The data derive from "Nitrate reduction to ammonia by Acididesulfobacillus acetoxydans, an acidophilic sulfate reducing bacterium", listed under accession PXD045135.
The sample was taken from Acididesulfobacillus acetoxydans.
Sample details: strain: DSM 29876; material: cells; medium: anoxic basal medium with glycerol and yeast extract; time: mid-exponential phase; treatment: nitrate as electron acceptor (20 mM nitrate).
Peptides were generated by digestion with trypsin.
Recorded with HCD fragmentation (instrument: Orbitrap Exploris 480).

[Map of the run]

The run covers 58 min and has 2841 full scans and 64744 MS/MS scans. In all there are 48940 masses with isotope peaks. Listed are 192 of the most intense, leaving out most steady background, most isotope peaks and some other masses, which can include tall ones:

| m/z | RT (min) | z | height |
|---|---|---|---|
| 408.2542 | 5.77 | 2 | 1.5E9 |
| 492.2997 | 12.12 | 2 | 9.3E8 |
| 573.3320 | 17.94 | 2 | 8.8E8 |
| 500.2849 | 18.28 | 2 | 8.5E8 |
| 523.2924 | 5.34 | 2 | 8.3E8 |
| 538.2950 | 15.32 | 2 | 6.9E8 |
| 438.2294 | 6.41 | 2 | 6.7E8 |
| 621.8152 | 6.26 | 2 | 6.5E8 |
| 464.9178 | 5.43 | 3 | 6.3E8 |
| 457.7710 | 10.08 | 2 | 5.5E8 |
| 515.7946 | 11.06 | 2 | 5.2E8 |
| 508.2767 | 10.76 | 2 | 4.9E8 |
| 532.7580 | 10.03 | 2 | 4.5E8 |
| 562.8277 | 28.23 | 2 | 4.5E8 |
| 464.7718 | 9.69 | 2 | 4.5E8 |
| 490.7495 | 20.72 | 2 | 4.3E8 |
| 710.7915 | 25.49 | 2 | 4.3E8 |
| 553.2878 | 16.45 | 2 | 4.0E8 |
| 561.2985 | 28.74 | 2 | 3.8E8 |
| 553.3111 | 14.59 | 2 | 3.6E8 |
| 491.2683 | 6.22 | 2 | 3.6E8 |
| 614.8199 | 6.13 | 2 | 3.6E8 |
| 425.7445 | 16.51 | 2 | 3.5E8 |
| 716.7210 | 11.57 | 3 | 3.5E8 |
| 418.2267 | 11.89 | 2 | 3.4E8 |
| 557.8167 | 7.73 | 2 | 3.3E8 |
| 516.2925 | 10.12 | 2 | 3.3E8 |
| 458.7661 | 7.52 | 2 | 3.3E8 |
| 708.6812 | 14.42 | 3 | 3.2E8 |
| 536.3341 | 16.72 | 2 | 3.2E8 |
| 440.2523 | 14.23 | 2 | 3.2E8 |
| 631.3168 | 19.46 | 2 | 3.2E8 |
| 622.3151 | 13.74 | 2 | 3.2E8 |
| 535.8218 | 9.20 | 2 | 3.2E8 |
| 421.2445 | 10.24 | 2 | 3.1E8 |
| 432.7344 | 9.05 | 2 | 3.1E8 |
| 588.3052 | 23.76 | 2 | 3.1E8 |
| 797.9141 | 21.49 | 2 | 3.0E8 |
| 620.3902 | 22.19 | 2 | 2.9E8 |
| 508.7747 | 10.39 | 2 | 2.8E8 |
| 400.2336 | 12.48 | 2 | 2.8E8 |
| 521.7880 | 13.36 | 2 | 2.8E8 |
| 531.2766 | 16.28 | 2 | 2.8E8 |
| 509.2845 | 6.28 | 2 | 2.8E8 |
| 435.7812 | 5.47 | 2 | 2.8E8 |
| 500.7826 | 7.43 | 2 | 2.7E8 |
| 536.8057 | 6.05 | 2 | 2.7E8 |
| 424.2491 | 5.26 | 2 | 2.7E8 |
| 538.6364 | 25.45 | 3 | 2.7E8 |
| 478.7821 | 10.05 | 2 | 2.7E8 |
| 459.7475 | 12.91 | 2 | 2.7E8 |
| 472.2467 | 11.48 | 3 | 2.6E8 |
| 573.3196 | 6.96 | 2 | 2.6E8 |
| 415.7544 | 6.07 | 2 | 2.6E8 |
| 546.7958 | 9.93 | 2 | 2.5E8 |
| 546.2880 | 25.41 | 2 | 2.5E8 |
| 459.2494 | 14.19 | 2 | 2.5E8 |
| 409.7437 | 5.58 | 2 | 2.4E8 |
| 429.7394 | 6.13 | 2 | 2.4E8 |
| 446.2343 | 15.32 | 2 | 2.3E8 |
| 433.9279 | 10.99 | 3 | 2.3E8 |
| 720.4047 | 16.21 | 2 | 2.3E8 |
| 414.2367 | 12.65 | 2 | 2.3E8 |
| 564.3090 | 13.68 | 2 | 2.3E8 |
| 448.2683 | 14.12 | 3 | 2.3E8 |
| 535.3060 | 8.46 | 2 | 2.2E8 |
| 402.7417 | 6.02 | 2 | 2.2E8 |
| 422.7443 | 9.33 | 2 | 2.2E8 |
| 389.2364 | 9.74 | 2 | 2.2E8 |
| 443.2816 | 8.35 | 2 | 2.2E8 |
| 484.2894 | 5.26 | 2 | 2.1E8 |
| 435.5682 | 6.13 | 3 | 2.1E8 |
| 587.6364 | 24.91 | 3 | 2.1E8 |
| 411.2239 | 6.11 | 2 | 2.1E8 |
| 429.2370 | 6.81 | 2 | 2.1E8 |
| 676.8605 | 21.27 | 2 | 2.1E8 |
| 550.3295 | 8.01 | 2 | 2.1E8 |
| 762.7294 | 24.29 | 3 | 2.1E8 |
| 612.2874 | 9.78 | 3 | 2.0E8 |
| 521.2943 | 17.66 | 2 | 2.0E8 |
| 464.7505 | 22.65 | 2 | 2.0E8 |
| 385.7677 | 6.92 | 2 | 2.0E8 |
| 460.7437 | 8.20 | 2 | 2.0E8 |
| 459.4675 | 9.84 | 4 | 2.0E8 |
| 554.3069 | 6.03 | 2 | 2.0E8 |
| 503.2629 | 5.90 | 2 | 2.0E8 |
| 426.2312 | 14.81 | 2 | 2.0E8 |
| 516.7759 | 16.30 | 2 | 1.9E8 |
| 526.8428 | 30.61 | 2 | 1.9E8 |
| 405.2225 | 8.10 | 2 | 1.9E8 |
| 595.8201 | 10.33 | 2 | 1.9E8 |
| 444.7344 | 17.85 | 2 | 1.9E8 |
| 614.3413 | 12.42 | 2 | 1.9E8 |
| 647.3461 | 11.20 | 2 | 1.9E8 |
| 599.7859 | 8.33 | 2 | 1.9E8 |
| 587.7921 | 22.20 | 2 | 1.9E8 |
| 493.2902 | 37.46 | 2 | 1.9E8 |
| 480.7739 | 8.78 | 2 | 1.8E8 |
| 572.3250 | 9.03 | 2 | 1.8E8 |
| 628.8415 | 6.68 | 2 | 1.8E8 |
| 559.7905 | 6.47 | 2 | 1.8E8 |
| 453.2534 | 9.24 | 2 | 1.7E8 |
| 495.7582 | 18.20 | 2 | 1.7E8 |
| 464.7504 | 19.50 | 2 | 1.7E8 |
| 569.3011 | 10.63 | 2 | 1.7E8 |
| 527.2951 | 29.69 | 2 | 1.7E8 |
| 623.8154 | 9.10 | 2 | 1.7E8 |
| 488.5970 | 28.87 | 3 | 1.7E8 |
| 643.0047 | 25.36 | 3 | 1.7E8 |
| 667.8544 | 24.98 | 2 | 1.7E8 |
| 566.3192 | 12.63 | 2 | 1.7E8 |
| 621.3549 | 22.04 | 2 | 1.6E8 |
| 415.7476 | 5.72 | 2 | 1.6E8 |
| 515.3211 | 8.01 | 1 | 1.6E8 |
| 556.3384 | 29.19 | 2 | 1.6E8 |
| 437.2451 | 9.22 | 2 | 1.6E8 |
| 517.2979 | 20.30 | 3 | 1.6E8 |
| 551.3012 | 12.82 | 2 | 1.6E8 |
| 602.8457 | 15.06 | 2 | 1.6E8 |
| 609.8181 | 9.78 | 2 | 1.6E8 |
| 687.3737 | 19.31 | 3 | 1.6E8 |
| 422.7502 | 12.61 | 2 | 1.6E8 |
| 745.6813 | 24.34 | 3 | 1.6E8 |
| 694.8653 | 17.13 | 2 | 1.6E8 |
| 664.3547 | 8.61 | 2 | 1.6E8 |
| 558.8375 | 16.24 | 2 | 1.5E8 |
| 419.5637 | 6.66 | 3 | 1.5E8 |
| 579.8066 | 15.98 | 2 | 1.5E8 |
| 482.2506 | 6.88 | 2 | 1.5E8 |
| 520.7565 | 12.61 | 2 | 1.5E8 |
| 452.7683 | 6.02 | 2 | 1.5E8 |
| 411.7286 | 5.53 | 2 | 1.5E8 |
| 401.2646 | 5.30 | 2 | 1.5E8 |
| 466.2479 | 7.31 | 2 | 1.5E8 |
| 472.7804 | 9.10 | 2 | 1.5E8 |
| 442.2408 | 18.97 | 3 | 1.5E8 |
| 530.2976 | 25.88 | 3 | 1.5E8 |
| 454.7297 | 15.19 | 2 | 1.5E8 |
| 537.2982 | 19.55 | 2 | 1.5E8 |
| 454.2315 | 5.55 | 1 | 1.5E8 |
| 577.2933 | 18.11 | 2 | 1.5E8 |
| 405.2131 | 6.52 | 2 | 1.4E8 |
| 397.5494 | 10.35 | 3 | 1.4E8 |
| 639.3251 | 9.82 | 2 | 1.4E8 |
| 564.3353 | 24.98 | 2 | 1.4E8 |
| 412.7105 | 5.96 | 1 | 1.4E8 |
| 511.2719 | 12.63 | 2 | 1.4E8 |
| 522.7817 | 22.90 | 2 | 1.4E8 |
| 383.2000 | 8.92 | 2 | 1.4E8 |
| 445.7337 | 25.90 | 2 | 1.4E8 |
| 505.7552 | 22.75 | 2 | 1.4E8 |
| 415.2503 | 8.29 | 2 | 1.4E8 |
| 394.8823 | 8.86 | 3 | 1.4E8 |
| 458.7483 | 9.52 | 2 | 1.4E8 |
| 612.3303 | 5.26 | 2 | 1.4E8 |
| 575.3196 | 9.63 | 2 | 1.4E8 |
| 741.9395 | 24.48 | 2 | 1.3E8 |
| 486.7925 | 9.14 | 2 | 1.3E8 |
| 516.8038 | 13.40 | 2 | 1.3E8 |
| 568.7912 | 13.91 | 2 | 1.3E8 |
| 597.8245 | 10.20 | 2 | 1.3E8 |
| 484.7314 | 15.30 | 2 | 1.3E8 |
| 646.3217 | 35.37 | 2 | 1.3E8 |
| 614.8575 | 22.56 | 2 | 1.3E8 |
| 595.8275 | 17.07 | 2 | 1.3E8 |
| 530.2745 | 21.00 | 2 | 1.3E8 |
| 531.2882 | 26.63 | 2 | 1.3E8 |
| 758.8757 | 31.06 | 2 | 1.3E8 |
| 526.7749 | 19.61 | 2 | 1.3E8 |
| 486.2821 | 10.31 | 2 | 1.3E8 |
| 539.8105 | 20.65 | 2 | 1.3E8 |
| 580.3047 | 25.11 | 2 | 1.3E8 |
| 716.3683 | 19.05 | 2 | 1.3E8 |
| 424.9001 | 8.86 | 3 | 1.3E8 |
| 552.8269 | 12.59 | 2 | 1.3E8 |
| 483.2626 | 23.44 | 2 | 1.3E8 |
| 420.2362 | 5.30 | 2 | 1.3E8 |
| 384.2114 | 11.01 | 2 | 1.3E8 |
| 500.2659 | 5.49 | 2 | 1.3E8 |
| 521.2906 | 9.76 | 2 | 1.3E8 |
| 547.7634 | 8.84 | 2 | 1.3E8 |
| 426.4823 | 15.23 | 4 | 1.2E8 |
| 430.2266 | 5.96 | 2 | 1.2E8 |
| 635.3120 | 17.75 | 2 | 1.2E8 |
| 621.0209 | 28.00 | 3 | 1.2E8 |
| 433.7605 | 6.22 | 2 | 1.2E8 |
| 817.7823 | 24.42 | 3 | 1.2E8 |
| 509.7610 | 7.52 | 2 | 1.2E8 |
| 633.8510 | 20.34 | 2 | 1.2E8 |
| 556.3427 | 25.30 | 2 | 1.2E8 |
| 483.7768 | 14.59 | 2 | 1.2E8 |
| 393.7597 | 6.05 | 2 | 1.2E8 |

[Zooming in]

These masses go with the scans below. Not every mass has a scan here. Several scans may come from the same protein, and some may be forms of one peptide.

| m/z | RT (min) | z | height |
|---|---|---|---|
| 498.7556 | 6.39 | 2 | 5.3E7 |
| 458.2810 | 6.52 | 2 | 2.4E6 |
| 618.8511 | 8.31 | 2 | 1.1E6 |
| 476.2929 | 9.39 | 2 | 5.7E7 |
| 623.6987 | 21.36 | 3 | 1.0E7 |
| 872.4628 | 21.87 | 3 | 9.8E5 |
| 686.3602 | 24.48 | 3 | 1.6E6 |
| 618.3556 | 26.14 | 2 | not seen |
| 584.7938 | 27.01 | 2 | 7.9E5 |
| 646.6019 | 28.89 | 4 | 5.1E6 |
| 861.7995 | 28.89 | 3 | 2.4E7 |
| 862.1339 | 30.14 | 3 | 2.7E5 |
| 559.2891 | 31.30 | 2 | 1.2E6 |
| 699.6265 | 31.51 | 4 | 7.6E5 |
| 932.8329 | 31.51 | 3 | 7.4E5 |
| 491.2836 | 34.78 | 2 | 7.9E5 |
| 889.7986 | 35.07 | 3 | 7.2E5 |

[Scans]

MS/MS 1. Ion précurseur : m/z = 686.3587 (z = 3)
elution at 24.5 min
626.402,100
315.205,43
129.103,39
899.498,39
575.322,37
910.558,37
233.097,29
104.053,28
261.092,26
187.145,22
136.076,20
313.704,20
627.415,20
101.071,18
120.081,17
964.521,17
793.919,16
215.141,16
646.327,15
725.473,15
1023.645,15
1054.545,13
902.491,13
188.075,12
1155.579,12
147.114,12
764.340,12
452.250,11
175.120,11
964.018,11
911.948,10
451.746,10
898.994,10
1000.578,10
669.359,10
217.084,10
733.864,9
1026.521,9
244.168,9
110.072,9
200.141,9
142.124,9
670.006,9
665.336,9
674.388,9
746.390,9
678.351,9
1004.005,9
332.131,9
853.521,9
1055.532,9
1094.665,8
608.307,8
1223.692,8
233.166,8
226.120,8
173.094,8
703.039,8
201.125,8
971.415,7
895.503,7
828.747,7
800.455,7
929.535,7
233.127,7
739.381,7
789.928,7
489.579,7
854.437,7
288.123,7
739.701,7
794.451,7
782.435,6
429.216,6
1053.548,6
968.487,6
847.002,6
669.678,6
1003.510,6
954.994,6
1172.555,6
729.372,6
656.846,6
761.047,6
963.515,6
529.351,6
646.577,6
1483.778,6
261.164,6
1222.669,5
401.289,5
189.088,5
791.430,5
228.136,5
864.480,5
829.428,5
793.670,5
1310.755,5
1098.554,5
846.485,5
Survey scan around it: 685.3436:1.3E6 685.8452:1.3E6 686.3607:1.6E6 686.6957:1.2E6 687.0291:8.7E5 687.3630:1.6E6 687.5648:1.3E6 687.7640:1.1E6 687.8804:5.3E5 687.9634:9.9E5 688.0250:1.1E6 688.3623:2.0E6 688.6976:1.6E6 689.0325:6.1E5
Candidate peptides:
1. MEAQLRPVETPMVPYPAK | confident
Protein: Uncharacterized protein (DEACI_1604, A0A8S0WXG5)
Labelled peaks: Imm-Q = 101.071, Imm-M = 104.053, y1-H2O = 129.103, Imm-Y = 136.076, y1 = 147.114, y2-H2O = 200.141, y2-NH3 = 201.125, a2 = 233.097, b2 = 261.092, y3 = 315.205, b3 = 332.131, internal TPMV = 429.216, y8++ = 451.746, y8++ 13C = 452.250, y5 = 575.322, y6 = 674.388, b6 = 729.372, y16++ = 898.994, y8 = 902.491, b16-NH3++ = 911.948, y17-NH3++ = 954.994, y17++ = 963.515, y17++ 13C = 964.018, y17++ 13C2 = 964.521, y9 = 1003.510, b9 = 1054.545, b10 = 1155.579

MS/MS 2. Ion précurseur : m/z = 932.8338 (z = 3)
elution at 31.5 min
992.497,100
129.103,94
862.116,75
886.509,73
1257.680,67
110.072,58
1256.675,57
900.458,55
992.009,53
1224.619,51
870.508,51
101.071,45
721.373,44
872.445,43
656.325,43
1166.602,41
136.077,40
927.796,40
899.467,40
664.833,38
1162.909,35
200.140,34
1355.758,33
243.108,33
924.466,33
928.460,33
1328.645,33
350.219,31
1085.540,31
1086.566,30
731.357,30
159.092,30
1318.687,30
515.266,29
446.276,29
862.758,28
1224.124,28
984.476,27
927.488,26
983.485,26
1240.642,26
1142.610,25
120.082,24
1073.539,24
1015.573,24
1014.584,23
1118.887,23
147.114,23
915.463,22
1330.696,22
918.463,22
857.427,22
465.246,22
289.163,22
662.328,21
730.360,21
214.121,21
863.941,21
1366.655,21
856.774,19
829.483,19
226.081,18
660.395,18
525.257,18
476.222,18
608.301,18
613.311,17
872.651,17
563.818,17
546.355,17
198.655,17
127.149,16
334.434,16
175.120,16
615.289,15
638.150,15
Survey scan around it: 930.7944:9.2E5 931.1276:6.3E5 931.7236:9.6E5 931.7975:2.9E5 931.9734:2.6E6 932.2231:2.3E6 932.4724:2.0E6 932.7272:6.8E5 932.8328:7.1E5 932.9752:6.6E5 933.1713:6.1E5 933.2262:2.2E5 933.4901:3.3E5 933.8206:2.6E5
Candidate peptides:
1. LVHDGYTLWQN[Deamidated]LVNQQGGLNVNGKK | possible
2. LVHDGYTLWQ[Deamidated]NLVNQQGGLNVNGKK | unlikely
3. LVHDGYTLWQNLVNQQGGLNVNGKK as its M+1 isotope | unlikely
Protein: Leu/Ile/Val-binding protein homolog 5 (DEACI_1848, A0A8S0Y2U3)
Labelled peaks (best match): Imm-Q = 101.071, Imm-H = 110.072, y1-H2O = 129.103, Imm-Y = 136.077, y1 = 147.114, Imm-W = 159.092, internal QGG = 243.108, b3 = 350.219, y4 = 446.276, b4 = 465.246, b12++ = 721.373, y8 = 829.483, y9 = 886.509, b8 = 899.467, b17++ = 984.476, y10 = 1014.584, b9 = 1085.540, y11 = 1142.610, y21++ = 1166.602, y22++ = 1224.124, b22-NH3++ = 1224.619, y12 = 1256.675, y12 13C = 1257.680, b11 = 1328.645, y13 = 1355.758

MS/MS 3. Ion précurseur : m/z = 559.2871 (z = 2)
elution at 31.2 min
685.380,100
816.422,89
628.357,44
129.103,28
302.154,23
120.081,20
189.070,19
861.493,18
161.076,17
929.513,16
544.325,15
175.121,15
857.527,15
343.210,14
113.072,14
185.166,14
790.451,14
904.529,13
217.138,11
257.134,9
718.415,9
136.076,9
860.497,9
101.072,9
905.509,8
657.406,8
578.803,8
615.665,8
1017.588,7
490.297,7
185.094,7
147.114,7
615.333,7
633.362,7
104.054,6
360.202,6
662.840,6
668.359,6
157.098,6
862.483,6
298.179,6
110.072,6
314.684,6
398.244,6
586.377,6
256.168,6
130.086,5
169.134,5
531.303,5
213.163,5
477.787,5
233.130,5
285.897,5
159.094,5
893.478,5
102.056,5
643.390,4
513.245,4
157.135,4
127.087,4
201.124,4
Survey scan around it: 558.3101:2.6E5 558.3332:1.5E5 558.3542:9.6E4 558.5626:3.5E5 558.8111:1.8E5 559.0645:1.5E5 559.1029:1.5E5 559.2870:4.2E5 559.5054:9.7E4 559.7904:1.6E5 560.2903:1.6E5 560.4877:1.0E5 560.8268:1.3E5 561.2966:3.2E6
Candidate peptides:
1. GMIMGPGLWR | confident
Protein: Uroporphyrinogen decarboxylase (DEACI_2061, A0A8S0Y2Z3)
Labelled peaks: Imm-M = 104.054, Imm-W = 159.094, a2 = 161.076, y1 = 175.121, b2 = 189.070, b3 = 302.154, y5++ = 314.684, y4 = 531.303, y5 = 628.357, y6-NH3 = 668.359, y6 = 685.380, y7 = 816.422, y8 = 929.513

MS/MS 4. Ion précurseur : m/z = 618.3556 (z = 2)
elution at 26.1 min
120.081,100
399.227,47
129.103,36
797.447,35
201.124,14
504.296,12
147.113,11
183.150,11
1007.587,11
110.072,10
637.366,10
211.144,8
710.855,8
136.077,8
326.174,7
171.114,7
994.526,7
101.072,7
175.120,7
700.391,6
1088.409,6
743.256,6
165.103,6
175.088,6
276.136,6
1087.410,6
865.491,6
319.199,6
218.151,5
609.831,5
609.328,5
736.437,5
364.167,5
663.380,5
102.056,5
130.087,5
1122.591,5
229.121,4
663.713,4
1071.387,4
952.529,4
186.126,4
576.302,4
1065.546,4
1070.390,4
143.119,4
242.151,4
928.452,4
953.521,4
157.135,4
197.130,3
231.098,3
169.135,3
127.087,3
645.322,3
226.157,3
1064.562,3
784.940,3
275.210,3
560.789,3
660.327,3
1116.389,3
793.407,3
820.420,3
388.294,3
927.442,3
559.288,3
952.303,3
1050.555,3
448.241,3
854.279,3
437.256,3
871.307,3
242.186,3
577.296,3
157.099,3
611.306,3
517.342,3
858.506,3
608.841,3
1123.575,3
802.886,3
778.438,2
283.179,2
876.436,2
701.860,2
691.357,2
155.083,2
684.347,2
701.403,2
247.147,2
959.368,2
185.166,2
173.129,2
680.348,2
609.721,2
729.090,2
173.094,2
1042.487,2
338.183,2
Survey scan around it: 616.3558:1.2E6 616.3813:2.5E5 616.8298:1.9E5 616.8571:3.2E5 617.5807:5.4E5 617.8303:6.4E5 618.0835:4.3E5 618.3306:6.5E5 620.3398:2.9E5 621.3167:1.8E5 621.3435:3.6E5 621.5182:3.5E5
Candidate peptides:
1. DIPLPPWNKR | unlikely
Protein: Leu/Ile/Val-binding protein homolog 5 (DEACI_1848, A0A8S0Y2U3), if the peptide is right
Labelled peaks: y1 = 175.120, a2 = 201.124, b2 = 229.121, b3 = 326.174, y6++ = 399.227, y8++ = 504.296, y5 = 700.391, y6 = 797.447, y8 = 1007.587

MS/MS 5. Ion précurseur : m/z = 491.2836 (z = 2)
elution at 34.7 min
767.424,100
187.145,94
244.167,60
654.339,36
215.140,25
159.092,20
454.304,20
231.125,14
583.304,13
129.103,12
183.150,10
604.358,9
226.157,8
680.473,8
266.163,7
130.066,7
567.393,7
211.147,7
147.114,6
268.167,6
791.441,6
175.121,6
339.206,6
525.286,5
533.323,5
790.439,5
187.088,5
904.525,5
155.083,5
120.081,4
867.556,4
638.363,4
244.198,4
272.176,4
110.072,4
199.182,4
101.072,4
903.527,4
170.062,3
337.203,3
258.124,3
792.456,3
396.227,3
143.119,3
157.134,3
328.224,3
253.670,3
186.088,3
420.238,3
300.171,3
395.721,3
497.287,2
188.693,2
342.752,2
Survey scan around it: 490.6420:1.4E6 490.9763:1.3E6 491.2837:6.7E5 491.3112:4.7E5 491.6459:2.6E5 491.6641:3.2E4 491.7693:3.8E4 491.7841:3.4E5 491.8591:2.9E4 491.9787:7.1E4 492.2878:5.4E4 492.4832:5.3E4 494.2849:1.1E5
Candidate peptides:
1. TILANFFR | probable
Protein: Glutamine amidotransferase class-I (DEACI_1369, A0A8S0WXM1)
Labelled peaks: Imm-F = 120.081, y1 = 175.121, internal AN = 186.088, a2 = 187.145, b2 = 215.140, b3 = 328.224, y4 = 583.304, y5 = 654.339, y6 = 767.424
Looks chimeric with: KHPGIAWLLPIPK, 3+, precursor 490.64. Ions: y1 = 147.114, y2 = 244.167, b2 = 266.163, b4 = 420.238, y4 = 454.304, b5 = 533.323, y5 = 567.393, b6 = 604.358, y6 = 680.473, b7 = 790.439, b8 = 903.527

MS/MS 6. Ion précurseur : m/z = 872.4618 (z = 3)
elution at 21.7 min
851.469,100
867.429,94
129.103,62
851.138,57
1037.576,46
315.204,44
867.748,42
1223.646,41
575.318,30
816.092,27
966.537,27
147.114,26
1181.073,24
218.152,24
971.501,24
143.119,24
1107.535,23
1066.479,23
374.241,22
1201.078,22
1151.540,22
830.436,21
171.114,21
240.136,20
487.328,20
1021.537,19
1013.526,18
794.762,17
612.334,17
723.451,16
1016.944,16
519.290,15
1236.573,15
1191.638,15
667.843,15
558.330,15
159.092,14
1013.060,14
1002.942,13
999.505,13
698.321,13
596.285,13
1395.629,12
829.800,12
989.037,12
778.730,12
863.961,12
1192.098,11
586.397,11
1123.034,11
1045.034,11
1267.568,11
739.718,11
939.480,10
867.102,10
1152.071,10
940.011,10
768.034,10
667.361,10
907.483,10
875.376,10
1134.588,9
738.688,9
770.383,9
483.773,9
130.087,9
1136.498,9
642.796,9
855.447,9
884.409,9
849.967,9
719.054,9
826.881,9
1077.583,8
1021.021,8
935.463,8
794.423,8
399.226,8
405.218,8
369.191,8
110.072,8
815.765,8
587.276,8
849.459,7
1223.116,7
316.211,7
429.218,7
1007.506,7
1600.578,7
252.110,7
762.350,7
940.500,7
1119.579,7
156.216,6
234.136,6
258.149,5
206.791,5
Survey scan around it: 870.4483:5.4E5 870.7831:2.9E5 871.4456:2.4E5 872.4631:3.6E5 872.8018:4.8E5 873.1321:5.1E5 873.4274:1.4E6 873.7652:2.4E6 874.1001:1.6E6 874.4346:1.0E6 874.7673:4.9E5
Compared with scan 1, the neutral mass is about 558.31 Da heavier. Recurring here: scan 1's y1, y3 and y5.
Candidate peptides:
1. AVLDKM[Oxidation]EAQLRPVETPM[Oxidation]VPYPAK | probable
Protein: Uncharacterized protein (DEACI_1604, A0A8S0WXG5)
Labelled peaks: y1-H2O = 129.103, y1-NH3 = 130.087, a2 = 143.119, y1 = 147.114, b2 = 171.114, y2 = 218.152, y3 = 315.204, b4 = 399.226, y5 = 575.318, y21+++ = 815.765, b15++ = 849.459, b15++ 13C = 849.967, b17++ = 971.501, b18++ = 1021.021, y18++ = 1045.034
Looks chimeric with: EKFSEKNESGMQWADQHVIGVAK, 3+, precursor 873.43. Ions: b2 = 258.149, y4 = 374.241, b3 = 405.218, y5 = 487.328, y6 = 586.397, y9 = 966.537, y10 = 1037.576, b11 = 1267.568, b12 = 1395.629

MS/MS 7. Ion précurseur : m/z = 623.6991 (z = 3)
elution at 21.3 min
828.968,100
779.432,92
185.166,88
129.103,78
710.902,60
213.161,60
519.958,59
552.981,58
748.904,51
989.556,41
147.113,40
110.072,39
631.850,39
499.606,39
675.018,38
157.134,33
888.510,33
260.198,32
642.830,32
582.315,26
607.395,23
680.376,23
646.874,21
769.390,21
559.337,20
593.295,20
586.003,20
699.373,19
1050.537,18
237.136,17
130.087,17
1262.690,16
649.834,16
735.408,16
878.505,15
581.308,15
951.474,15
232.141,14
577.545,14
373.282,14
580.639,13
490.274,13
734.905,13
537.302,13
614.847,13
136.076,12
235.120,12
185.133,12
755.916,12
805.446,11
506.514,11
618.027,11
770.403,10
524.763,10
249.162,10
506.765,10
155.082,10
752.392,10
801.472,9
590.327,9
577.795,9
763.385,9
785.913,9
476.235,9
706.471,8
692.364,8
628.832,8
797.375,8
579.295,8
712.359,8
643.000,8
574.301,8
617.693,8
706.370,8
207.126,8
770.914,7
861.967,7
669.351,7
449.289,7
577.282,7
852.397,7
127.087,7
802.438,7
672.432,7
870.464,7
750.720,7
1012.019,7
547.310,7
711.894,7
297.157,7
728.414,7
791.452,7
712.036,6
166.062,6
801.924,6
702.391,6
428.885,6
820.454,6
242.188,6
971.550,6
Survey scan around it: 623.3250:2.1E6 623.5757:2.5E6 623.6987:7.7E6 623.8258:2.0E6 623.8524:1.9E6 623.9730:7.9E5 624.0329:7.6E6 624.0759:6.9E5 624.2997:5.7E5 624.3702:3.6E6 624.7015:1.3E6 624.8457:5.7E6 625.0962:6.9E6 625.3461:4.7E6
Candidate peptides:
1. LVVHQLSRDDVPHLLK | confident
Protein: Uncharacterized protein (DEACI_1604, A0A8S0WXG5)
Labelled peaks: Imm-H = 110.072, y1-H2O = 129.103, y1-NH3 = 130.087, y1 = 147.113, a2 = 185.166, internal PH-CO = 207.126, b2 = 213.161, internal PH = 235.120, internal VH = 237.136, y2-H2O = 242.188, y2 = 260.198, y3 = 373.282, b4 = 449.289, y13+++ = 519.958, y14+++ = 552.981, b5-H2O = 559.337, b10++ = 582.315, y15+++ = 586.003, y10++ = 590.327, y5 = 607.395, parent-H2O+++ = 617.693, parent-NH3+++ = 618.027, b11++ = 631.850, y11++ = 646.874, b12++ = 680.376, y12-NH3++ = 702.391, y6 = 706.471, y12++ = 710.902, b13++ = 748.904, y13-NH3++ = 770.914, y13++ = 779.432, b14++ = 805.446, y14-NH3++ = 820.454, y14++ = 828.968, y15++ = 878.505, b11 = 1262.690

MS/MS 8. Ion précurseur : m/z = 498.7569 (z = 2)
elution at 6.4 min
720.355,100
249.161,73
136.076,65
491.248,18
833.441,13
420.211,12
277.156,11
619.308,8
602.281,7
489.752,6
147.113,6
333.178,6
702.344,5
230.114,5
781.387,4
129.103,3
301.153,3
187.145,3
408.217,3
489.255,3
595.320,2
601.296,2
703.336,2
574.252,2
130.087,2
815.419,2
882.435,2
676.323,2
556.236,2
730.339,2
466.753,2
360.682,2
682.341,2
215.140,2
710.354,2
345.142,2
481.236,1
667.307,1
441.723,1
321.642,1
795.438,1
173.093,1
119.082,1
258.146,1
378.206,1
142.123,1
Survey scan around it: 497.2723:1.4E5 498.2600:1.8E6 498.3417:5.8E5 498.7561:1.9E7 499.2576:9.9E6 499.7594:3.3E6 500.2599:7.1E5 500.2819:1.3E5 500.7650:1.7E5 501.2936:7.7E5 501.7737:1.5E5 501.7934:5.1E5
Candidate peptides:
1. YITQASGEK | confident
Protein: Uncharacterized protein (DEACI_1604, A0A8S0WXG5)
Labelled peaks: y1-H2O = 129.103, y1-NH3 = 130.087, Imm-Y = 136.076, y1 = 147.113, internal IT-CO = 187.145, internal IT = 215.140, internal TQ = 230.114, a2 = 249.161, y2-H2O = 258.146, b2 = 277.156, y6-H2O++ = 301.153, y3 = 333.178, internal ASGE = 345.142, y7++ = 360.682, b3 = 378.206, y8-H2O++ = 408.217, y4 = 420.211, parent-H2O++ = 489.752, y5 = 491.248, y6-H2O = 601.296, y6-NH3 = 602.281, y6 = 619.308, y7-H2O = 702.344, y7 = 720.355, y8 = 833.441

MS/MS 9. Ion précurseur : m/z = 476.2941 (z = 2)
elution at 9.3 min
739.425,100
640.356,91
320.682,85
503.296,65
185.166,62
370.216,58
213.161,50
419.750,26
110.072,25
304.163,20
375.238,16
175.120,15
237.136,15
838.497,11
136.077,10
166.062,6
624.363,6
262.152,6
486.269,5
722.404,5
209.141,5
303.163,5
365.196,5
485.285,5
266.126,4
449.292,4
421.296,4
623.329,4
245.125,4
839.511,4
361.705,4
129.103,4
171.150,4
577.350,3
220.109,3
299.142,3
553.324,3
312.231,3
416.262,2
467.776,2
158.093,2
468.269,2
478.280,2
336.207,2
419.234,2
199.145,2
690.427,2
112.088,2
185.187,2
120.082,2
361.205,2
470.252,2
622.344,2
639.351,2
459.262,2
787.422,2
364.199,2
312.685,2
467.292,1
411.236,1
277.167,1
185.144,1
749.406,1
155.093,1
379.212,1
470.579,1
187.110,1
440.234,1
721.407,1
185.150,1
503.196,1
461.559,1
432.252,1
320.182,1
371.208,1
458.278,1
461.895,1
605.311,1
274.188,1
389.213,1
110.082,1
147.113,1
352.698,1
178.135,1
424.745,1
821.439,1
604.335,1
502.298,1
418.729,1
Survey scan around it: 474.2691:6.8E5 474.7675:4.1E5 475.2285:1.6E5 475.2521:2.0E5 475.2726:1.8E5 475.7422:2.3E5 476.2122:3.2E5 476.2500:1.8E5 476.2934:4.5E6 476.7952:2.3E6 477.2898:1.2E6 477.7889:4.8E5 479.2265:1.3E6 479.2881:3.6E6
Against scan 7, this peptide measures about 917.50 Da lighter. Shared peaks include that scan's b2 and b4. Shifted by that mass, divided by the ion's charge: scan 7's y13++ to 320.682 (y5++ here), y14++ to 370.216 (y6++ here), y15++ to 419.750 (y7++ here).
Candidate peptides:
1. LVVHQLSR | confident
Protein: Uncharacterized protein (DEACI_1604, A0A8S0WXG5)
Labelled peaks: Imm-H = 110.072, Imm-R-NH3 = 112.088, y1-NH3 = 158.093, internal VV-CO = 171.150, y1 = 175.120, a2 = 185.166, internal VV = 199.145, internal VH-CO = 209.141, b2 = 213.161, internal VH = 237.136, y2-NH3 = 245.125, y2 = 262.152, internal HQ = 266.126, b3 = 312.231, y5++ = 320.682, internal VVH = 336.207, y6-NH3++ = 361.705, internal VHQ = 365.196, y6++ = 370.216, y3 = 375.238, internal HQL = 379.212, y7-NH3++ = 411.236, y7++ = 419.750, a4 = 421.296, b4 = 449.292, parent-H2O++ = 467.292, parent-NH3++ = 467.776, internal VHQL = 478.280, y4-H2O = 485.285, y4-NH3 = 486.269, y4 = 503.296, b5 = 577.350, y5-H2O = 622.344, y5-NH3 = 623.329, y5 = 640.356, b6 = 690.427, y6-NH3 = 722.404, y6 = 739.425, y7 = 838.497

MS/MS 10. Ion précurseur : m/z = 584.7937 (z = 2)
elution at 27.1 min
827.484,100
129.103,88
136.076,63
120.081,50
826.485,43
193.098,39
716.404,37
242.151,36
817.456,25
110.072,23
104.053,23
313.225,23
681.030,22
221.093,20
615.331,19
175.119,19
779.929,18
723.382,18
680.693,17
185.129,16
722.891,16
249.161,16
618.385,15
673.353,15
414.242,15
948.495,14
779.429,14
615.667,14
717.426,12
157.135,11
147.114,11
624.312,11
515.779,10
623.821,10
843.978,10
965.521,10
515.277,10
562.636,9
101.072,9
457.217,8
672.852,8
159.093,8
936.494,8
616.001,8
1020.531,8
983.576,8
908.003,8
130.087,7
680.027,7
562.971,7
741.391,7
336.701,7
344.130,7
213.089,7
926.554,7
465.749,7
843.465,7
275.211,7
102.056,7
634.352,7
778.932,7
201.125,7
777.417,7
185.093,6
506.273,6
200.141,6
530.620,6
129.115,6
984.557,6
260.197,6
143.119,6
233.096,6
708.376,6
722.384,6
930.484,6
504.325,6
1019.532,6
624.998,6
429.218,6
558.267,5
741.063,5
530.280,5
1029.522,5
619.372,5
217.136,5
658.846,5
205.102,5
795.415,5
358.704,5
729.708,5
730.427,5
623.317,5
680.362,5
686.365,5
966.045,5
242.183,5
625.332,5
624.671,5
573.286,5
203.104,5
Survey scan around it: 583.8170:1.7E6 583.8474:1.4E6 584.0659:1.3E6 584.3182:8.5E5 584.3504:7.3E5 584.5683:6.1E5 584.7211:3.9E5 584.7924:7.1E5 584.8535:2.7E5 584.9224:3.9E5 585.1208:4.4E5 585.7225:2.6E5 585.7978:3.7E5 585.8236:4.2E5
Candidate peptides:
1. GYMTPDMIIK | confident
Protein: Class II Aldolase and Adducin N-terminal domain protein (DEACI_1963, A0A8S0XWV4)
Labelled peaks: Imm-M = 104.053, y1-H2O = 129.103, y1-NH3 = 130.087, Imm-Y = 136.076, y1 = 147.114, a2 = 193.098, b2 = 221.093, y2 = 260.197, internal PDM = 344.130, y6++ = 358.704, internal PDMI = 457.217, y8-H2O++ = 465.749, y4 = 504.325, y6 = 716.404, y7 = 817.456, y8-H2O = 930.484, y8 = 948.495

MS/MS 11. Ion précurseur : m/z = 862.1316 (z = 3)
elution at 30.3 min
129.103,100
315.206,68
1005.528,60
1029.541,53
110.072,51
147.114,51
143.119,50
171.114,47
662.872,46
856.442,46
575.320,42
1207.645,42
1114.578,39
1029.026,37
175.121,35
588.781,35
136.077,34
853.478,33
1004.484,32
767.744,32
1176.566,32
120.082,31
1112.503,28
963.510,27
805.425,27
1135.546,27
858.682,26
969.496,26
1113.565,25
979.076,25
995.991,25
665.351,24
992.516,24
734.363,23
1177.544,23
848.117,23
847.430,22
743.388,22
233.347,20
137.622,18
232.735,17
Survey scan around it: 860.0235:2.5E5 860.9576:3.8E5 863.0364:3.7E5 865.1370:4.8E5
Candidate peptides:
1. AVLDKMEAQLRPVETPMVPYPAK as its M+1 isotope | unlikely
2. AVLDKMEAQ[Deamidated]LRPVETPMVPYPAK | unlikely
Protein: Uncharacterized protein (DEACI_1604, A0A8S0WXG5), if the peptide is right
Labelled peaks (best match): y1-H2O = 129.103, Imm-Y = 136.077, a2 = 143.119, y1 = 147.114, b2 = 171.114, y3 = 315.206, y5 = 575.320, y7 = 805.425, y17++ = 963.510, y18++ = 1029.026, y10-H2O = 1114.578

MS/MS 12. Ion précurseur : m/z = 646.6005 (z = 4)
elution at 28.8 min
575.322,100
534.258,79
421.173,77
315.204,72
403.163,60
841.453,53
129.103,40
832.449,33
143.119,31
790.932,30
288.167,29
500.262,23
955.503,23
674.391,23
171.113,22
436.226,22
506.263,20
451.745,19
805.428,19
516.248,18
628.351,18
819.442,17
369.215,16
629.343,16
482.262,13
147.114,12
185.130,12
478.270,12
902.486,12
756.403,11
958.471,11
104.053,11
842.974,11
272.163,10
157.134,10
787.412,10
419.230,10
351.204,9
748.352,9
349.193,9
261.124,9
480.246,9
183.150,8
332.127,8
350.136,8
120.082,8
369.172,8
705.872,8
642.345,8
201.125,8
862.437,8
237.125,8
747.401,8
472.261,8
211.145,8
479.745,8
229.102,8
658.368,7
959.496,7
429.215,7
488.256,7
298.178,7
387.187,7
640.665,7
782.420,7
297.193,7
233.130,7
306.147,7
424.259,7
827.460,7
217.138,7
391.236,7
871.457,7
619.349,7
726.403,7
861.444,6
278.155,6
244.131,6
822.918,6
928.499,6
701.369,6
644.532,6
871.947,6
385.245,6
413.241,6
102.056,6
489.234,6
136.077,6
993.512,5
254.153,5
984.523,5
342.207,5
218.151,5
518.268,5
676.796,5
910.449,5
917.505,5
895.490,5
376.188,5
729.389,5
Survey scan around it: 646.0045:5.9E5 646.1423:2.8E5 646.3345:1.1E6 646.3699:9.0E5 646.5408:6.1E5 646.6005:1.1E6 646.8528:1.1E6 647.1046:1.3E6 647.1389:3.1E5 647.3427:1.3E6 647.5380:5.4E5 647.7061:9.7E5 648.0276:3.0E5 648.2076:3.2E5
Against scan 6, the neutral mass is about 31.99 Da lighter. Recurring here: that scan's b2, y1, y2, y3 and y5. Moved by the same mass, divided by the ion's charge: scan 6's b17++ to 955.503.
Candidate peptides:
1. AVLDKMEAQLRPVETPMVPYPAK | confident
Protein: Uncharacterized protein (DEACI_1604, A0A8S0WXG5)
Labelled peaks: Imm-E = 102.056, Imm-M = 104.053, y1-H2O = 129.103, Imm-Y = 136.077, a2 = 143.119, y1 = 147.114, b2 = 171.113, y2-NH3 = 201.125, y2 = 218.151, internal PM = 229.102, internal PY-CO = 233.130, internal DK = 244.131, internal PY = 261.124, y5++ = 288.167, y3-H2O = 297.193, y3-NH3 = 298.178, y3 = 315.204, internal MEA = 332.127, b11+++ = 419.230, internal PYPA = 429.215, y8++ = 451.745, y4 = 478.270, internal LDKM = 488.256, y5 = 575.322, b11-H2O++ = 619.349, b11++ = 628.351, parent-NH3++++ = 642.345, b6 = 658.368, y6 = 674.391, b13++ = 726.403, b14-NH3++ = 782.420, b7 = 787.412, b14++ = 790.932, y7 = 805.428, b15-H2O++ = 832.449, b15++ = 841.453, y8 = 902.486, b17++ = 955.503

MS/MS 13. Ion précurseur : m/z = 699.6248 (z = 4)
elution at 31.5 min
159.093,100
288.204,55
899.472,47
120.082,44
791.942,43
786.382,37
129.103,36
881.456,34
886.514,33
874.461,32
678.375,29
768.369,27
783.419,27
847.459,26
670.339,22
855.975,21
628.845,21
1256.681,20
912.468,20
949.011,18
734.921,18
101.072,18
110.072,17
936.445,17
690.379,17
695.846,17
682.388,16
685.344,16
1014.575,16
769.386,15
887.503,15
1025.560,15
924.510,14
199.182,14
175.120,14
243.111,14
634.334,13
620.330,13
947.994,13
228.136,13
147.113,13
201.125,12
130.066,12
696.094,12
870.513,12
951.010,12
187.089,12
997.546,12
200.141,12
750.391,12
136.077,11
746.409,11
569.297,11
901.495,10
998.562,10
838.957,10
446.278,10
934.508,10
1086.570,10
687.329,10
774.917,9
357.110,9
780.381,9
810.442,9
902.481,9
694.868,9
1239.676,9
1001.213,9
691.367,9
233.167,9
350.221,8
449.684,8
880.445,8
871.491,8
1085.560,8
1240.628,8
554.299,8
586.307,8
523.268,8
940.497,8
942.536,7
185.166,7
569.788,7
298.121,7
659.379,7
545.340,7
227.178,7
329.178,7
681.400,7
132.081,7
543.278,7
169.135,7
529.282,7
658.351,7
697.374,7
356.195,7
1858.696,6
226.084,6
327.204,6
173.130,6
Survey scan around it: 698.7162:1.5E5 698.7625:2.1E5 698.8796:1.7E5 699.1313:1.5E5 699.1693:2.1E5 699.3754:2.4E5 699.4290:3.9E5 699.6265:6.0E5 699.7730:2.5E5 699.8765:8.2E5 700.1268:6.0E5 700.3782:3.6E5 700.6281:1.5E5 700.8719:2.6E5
Candidate peptides:
1. LVHDGYTLWQNLVNQQGGLNVNGKK | confident
Protein: Leu/Ile/Val-binding protein homolog 5 (DEACI_1848, A0A8S0Y2U3)
Labelled peaks: Imm-Q = 101.072, Imm-H = 110.072, y1-H2O = 129.103, Imm-Y = 136.077, y1 = 147.113, Imm-W = 159.093, a2 = 185.166, internal NL-CO = 200.141, internal NL = 228.136, internal QN = 243.111, internal NLV = 327.204, b3 = 350.221, internal QNL = 356.195, y4 = 446.278, internal TLWQ = 529.282, b9++ = 543.278, y5 = 545.340, y12-NH3++ = 620.330, y12++ = 628.845, y6 = 659.379, y13++ = 678.375, b6 = 685.344, y14++ = 734.921, b7-H2O = 768.369, y15-NH3++ = 783.419, b7 = 786.382, y15++ = 791.942, y16-NH3++ = 847.459, y16++ = 855.975, b8-H2O = 881.456, y9 = 886.514, b8 = 899.472, y17-NH3++ = 940.497, y17++ = 949.011, y10-NH3 = 997.546, y10 = 1014.575, b9 = 1085.560, b9 13C = 1086.570, y12-NH3 = 1239.676, y12 = 1256.681

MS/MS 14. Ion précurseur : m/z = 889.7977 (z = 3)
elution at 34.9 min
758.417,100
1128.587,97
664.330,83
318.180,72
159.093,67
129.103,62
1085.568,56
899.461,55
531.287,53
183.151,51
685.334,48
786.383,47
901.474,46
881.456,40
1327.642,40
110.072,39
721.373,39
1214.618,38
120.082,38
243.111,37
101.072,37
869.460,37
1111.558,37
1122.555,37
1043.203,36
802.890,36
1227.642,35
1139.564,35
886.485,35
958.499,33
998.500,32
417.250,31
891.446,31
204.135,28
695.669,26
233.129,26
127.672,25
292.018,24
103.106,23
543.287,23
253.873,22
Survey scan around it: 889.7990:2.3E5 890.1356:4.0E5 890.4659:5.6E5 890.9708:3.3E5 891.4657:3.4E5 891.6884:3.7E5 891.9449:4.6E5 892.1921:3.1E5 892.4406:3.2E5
Against scan 13, the neutral mass is about 128.10 Da lighter. The peaks in common include scan 13's b6, b7, b8, b9 and b9++. Shifted by that mass: scan 13's y4 to 318.180 (y3 here), y5 to 417.250 (y4 here), y6 to 531.287 (y5 here), y9 to 758.417 (y8 here), y10 to 886.485 (y9 here).
Candidate peptides:
1. LVHDGYTLWQNLVNQQGGLNVNGK | confident
Protein: Leu/Ile/Val-binding protein homolog 5 (DEACI_1848, A0A8S0Y2U3)
Labelled peaks: Imm-Q = 101.072, Imm-H = 110.072, y1-H2O = 129.103, Imm-W = 159.093, y2 = 204.135, b4++ = 233.129, internal QN = 243.111, y3 = 318.180, y4 = 417.250, y5 = 531.287, b9++ = 543.287, b11++ = 664.330, b6 = 685.334, y8 = 758.417, b7 = 786.383, y9-NH3 = 869.460, b8-H2O = 881.456, y9 = 886.485, b15++ = 891.446, b8 = 899.461, b9 = 1085.568, y11-NH3 = 1111.558, y11 = 1128.587, y12 = 1227.642, b11 = 1327.642

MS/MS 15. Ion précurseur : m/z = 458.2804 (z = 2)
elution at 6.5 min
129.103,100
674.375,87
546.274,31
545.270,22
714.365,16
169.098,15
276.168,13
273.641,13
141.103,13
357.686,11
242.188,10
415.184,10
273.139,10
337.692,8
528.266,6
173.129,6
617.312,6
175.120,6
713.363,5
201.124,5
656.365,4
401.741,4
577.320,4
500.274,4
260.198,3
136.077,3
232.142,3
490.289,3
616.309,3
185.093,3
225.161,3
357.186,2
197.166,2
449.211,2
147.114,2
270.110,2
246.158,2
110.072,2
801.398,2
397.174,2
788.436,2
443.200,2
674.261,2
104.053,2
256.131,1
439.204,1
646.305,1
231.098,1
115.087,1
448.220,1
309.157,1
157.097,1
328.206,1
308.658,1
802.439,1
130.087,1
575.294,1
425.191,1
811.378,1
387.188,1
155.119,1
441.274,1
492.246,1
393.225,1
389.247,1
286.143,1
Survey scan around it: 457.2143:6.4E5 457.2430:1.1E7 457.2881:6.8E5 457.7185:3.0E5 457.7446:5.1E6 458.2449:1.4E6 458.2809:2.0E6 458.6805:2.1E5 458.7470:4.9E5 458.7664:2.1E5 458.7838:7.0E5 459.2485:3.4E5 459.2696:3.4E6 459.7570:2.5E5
Candidate peptides:
1. LKPSTELK | confident
Protein: Class II Aldolase and Adducin N-terminal domain protein (DEACI_1963, A0A8S0XWV4)
Labelled peaks: y1-H2O = 129.103, y1-NH3 = 130.087, y1 = 147.114, b2-NH3 = 225.161, b2 = 242.188, y2 = 260.198, internal PST = 286.143, y6++ = 337.692, y7-NH3++ = 393.225, y7++ = 401.741, internal PSTE = 415.184, y4 = 490.289, internal PSTEL = 528.266, y5 = 577.320, b6 = 656.365, y6 = 674.375
Looks chimeric with: LSPAPGDTR, 2+, precursor 457.24. Ions: y1 = 175.120, b2 = 201.124, y2 = 276.168, y4 = 448.220, y5 = 545.270, y6 = 616.309, y7 = 713.363

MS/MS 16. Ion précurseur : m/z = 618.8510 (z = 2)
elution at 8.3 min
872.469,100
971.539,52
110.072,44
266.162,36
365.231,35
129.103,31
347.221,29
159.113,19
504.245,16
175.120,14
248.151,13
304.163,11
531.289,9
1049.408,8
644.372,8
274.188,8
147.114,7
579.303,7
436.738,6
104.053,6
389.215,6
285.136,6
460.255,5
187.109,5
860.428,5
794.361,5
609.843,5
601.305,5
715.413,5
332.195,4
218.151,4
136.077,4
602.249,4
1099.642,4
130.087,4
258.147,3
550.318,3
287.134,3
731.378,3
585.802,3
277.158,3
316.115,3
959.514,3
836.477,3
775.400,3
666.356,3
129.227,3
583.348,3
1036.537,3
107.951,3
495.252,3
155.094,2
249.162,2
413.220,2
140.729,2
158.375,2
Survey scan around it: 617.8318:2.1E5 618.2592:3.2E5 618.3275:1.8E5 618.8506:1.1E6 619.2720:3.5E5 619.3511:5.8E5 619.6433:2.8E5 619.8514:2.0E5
Candidate peptides:
1. HKVPMIAAGGGAK | confident
Protein: Leu/Ile/Val-binding protein homolog 5 (DEACI_1848, A0A8S0Y2U3)
Labelled peaks: Imm-M = 104.053, Imm-H = 110.072, y1-H2O = 129.103, y1-NH3 = 130.087, y1 = 147.114, y2 = 218.151, b2-H2O = 248.151, y3-NH3 = 258.147, b2 = 266.162, y4 = 332.195, b3-H2O = 347.221, b3 = 365.231, y5 = 389.215, y10++ = 436.738, y6 = 460.255, y7 = 531.289, y12++ = 550.318, parent-H2O++ = 609.843, y8 = 644.372, y10 = 872.469, y11 = 971.539, y12 = 1099.642

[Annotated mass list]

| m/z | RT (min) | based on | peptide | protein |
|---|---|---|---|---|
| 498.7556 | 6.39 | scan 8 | YITQASGEK | Uncharacterized protein (A0A8S0WXG5) |
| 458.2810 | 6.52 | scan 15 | LKPSTELK | Class II Aldolase and Adducin N-terminal domain protein (A0A8S0XWV4) |
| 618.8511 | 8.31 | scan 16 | HKVPMIAAGGGAK | Leu/Ile/Val-binding protein homolog 5 (A0A8S0Y2U3) |
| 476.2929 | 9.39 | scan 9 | LVVHQLSR | Uncharacterized protein (A0A8S0WXG5) |
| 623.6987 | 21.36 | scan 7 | LVVHQLSRDDVPHLLK | Uncharacterized protein (A0A8S0WXG5) |
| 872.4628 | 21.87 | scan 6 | AVLDKM[Oxidation]EAQLRPVETPM[Oxidation]VPYPAK | Uncharacterized protein (A0A8S0WXG5) |
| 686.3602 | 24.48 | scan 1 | MEAQLRPVETPMVPYPAK | Uncharacterized protein (A0A8S0WXG5) |
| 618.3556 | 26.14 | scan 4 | DIPLPPWNKR (only a guess) | Leu/Ile/Val-binding protein homolog 5 (A0A8S0Y2U3), if the peptide is right |
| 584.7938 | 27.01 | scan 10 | GYMTPDMIIK | Class II Aldolase and Adducin N-terminal domain protein (A0A8S0XWV4) |
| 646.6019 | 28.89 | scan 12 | AVLDKMEAQLRPVETPMVPYPAK | Uncharacterized protein (A0A8S0WXG5) |
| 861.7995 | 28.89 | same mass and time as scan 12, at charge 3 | AVLDKMEAQLRPVETPMVPYPAK | Uncharacterized protein (A0A8S0WXG5) |
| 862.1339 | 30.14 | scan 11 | AVLDKMEAQLRPVETPMVPYPAK as its M+1 isotope (only a guess) | Uncharacterized protein (A0A8S0WXG5), if the peptide is right |
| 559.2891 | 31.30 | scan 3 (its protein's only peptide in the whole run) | GMIMGPGLWR | Uroporphyrinogen decarboxylase (A0A8S0Y2Z3) (rests on one peptide) |
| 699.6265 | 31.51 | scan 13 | LVHDGYTLWQNLVNQQGGLNVNGKK | Leu/Ile/Val-binding protein homolog 5 (A0A8S0Y2U3) |
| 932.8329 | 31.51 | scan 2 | LVHDGYTLWQN[Deamidated]LVNQQGGLNVNGKK (modification uncertain) | Leu/Ile/Val-binding protein homolog 5 (A0A8S0Y2U3) |
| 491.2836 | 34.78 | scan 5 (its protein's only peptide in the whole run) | TILANFFR | Glutamine amidotransferase class-I (A0A8S0WXM1) (rests on one peptide) |
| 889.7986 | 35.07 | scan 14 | LVHDGYTLWQNLVNQQGGLNVNGK | Leu/Ile/Val-binding protein homolog 5 (A0A8S0Y2U3) |

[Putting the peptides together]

- Scans 1, 6, 7, 8, 9 and 12: 5 peptides of Uncharacterized protein (DEACI_1604, A0A8S0WXG5). These scans cover residues 2-49 of its 227 residues. Scan 11 may belong here too.
- Scans 2, 13, 14 and 16: 3 peptides of Leu/Ile/Val-binding protein homolog 5 (DEACI_1848, A0A8S0Y2U3). These scans cover residues 62-86 and 138-150 of its 417 residues. Scan 4 may belong here too.
- Scans 10 and 15: 2 peptides of Class II Aldolase and Adducin N-terminal domain protein (DEACI_1963, A0A8S0XWV4). These scans cover residues 50-59 and 71-78 of its 283 residues.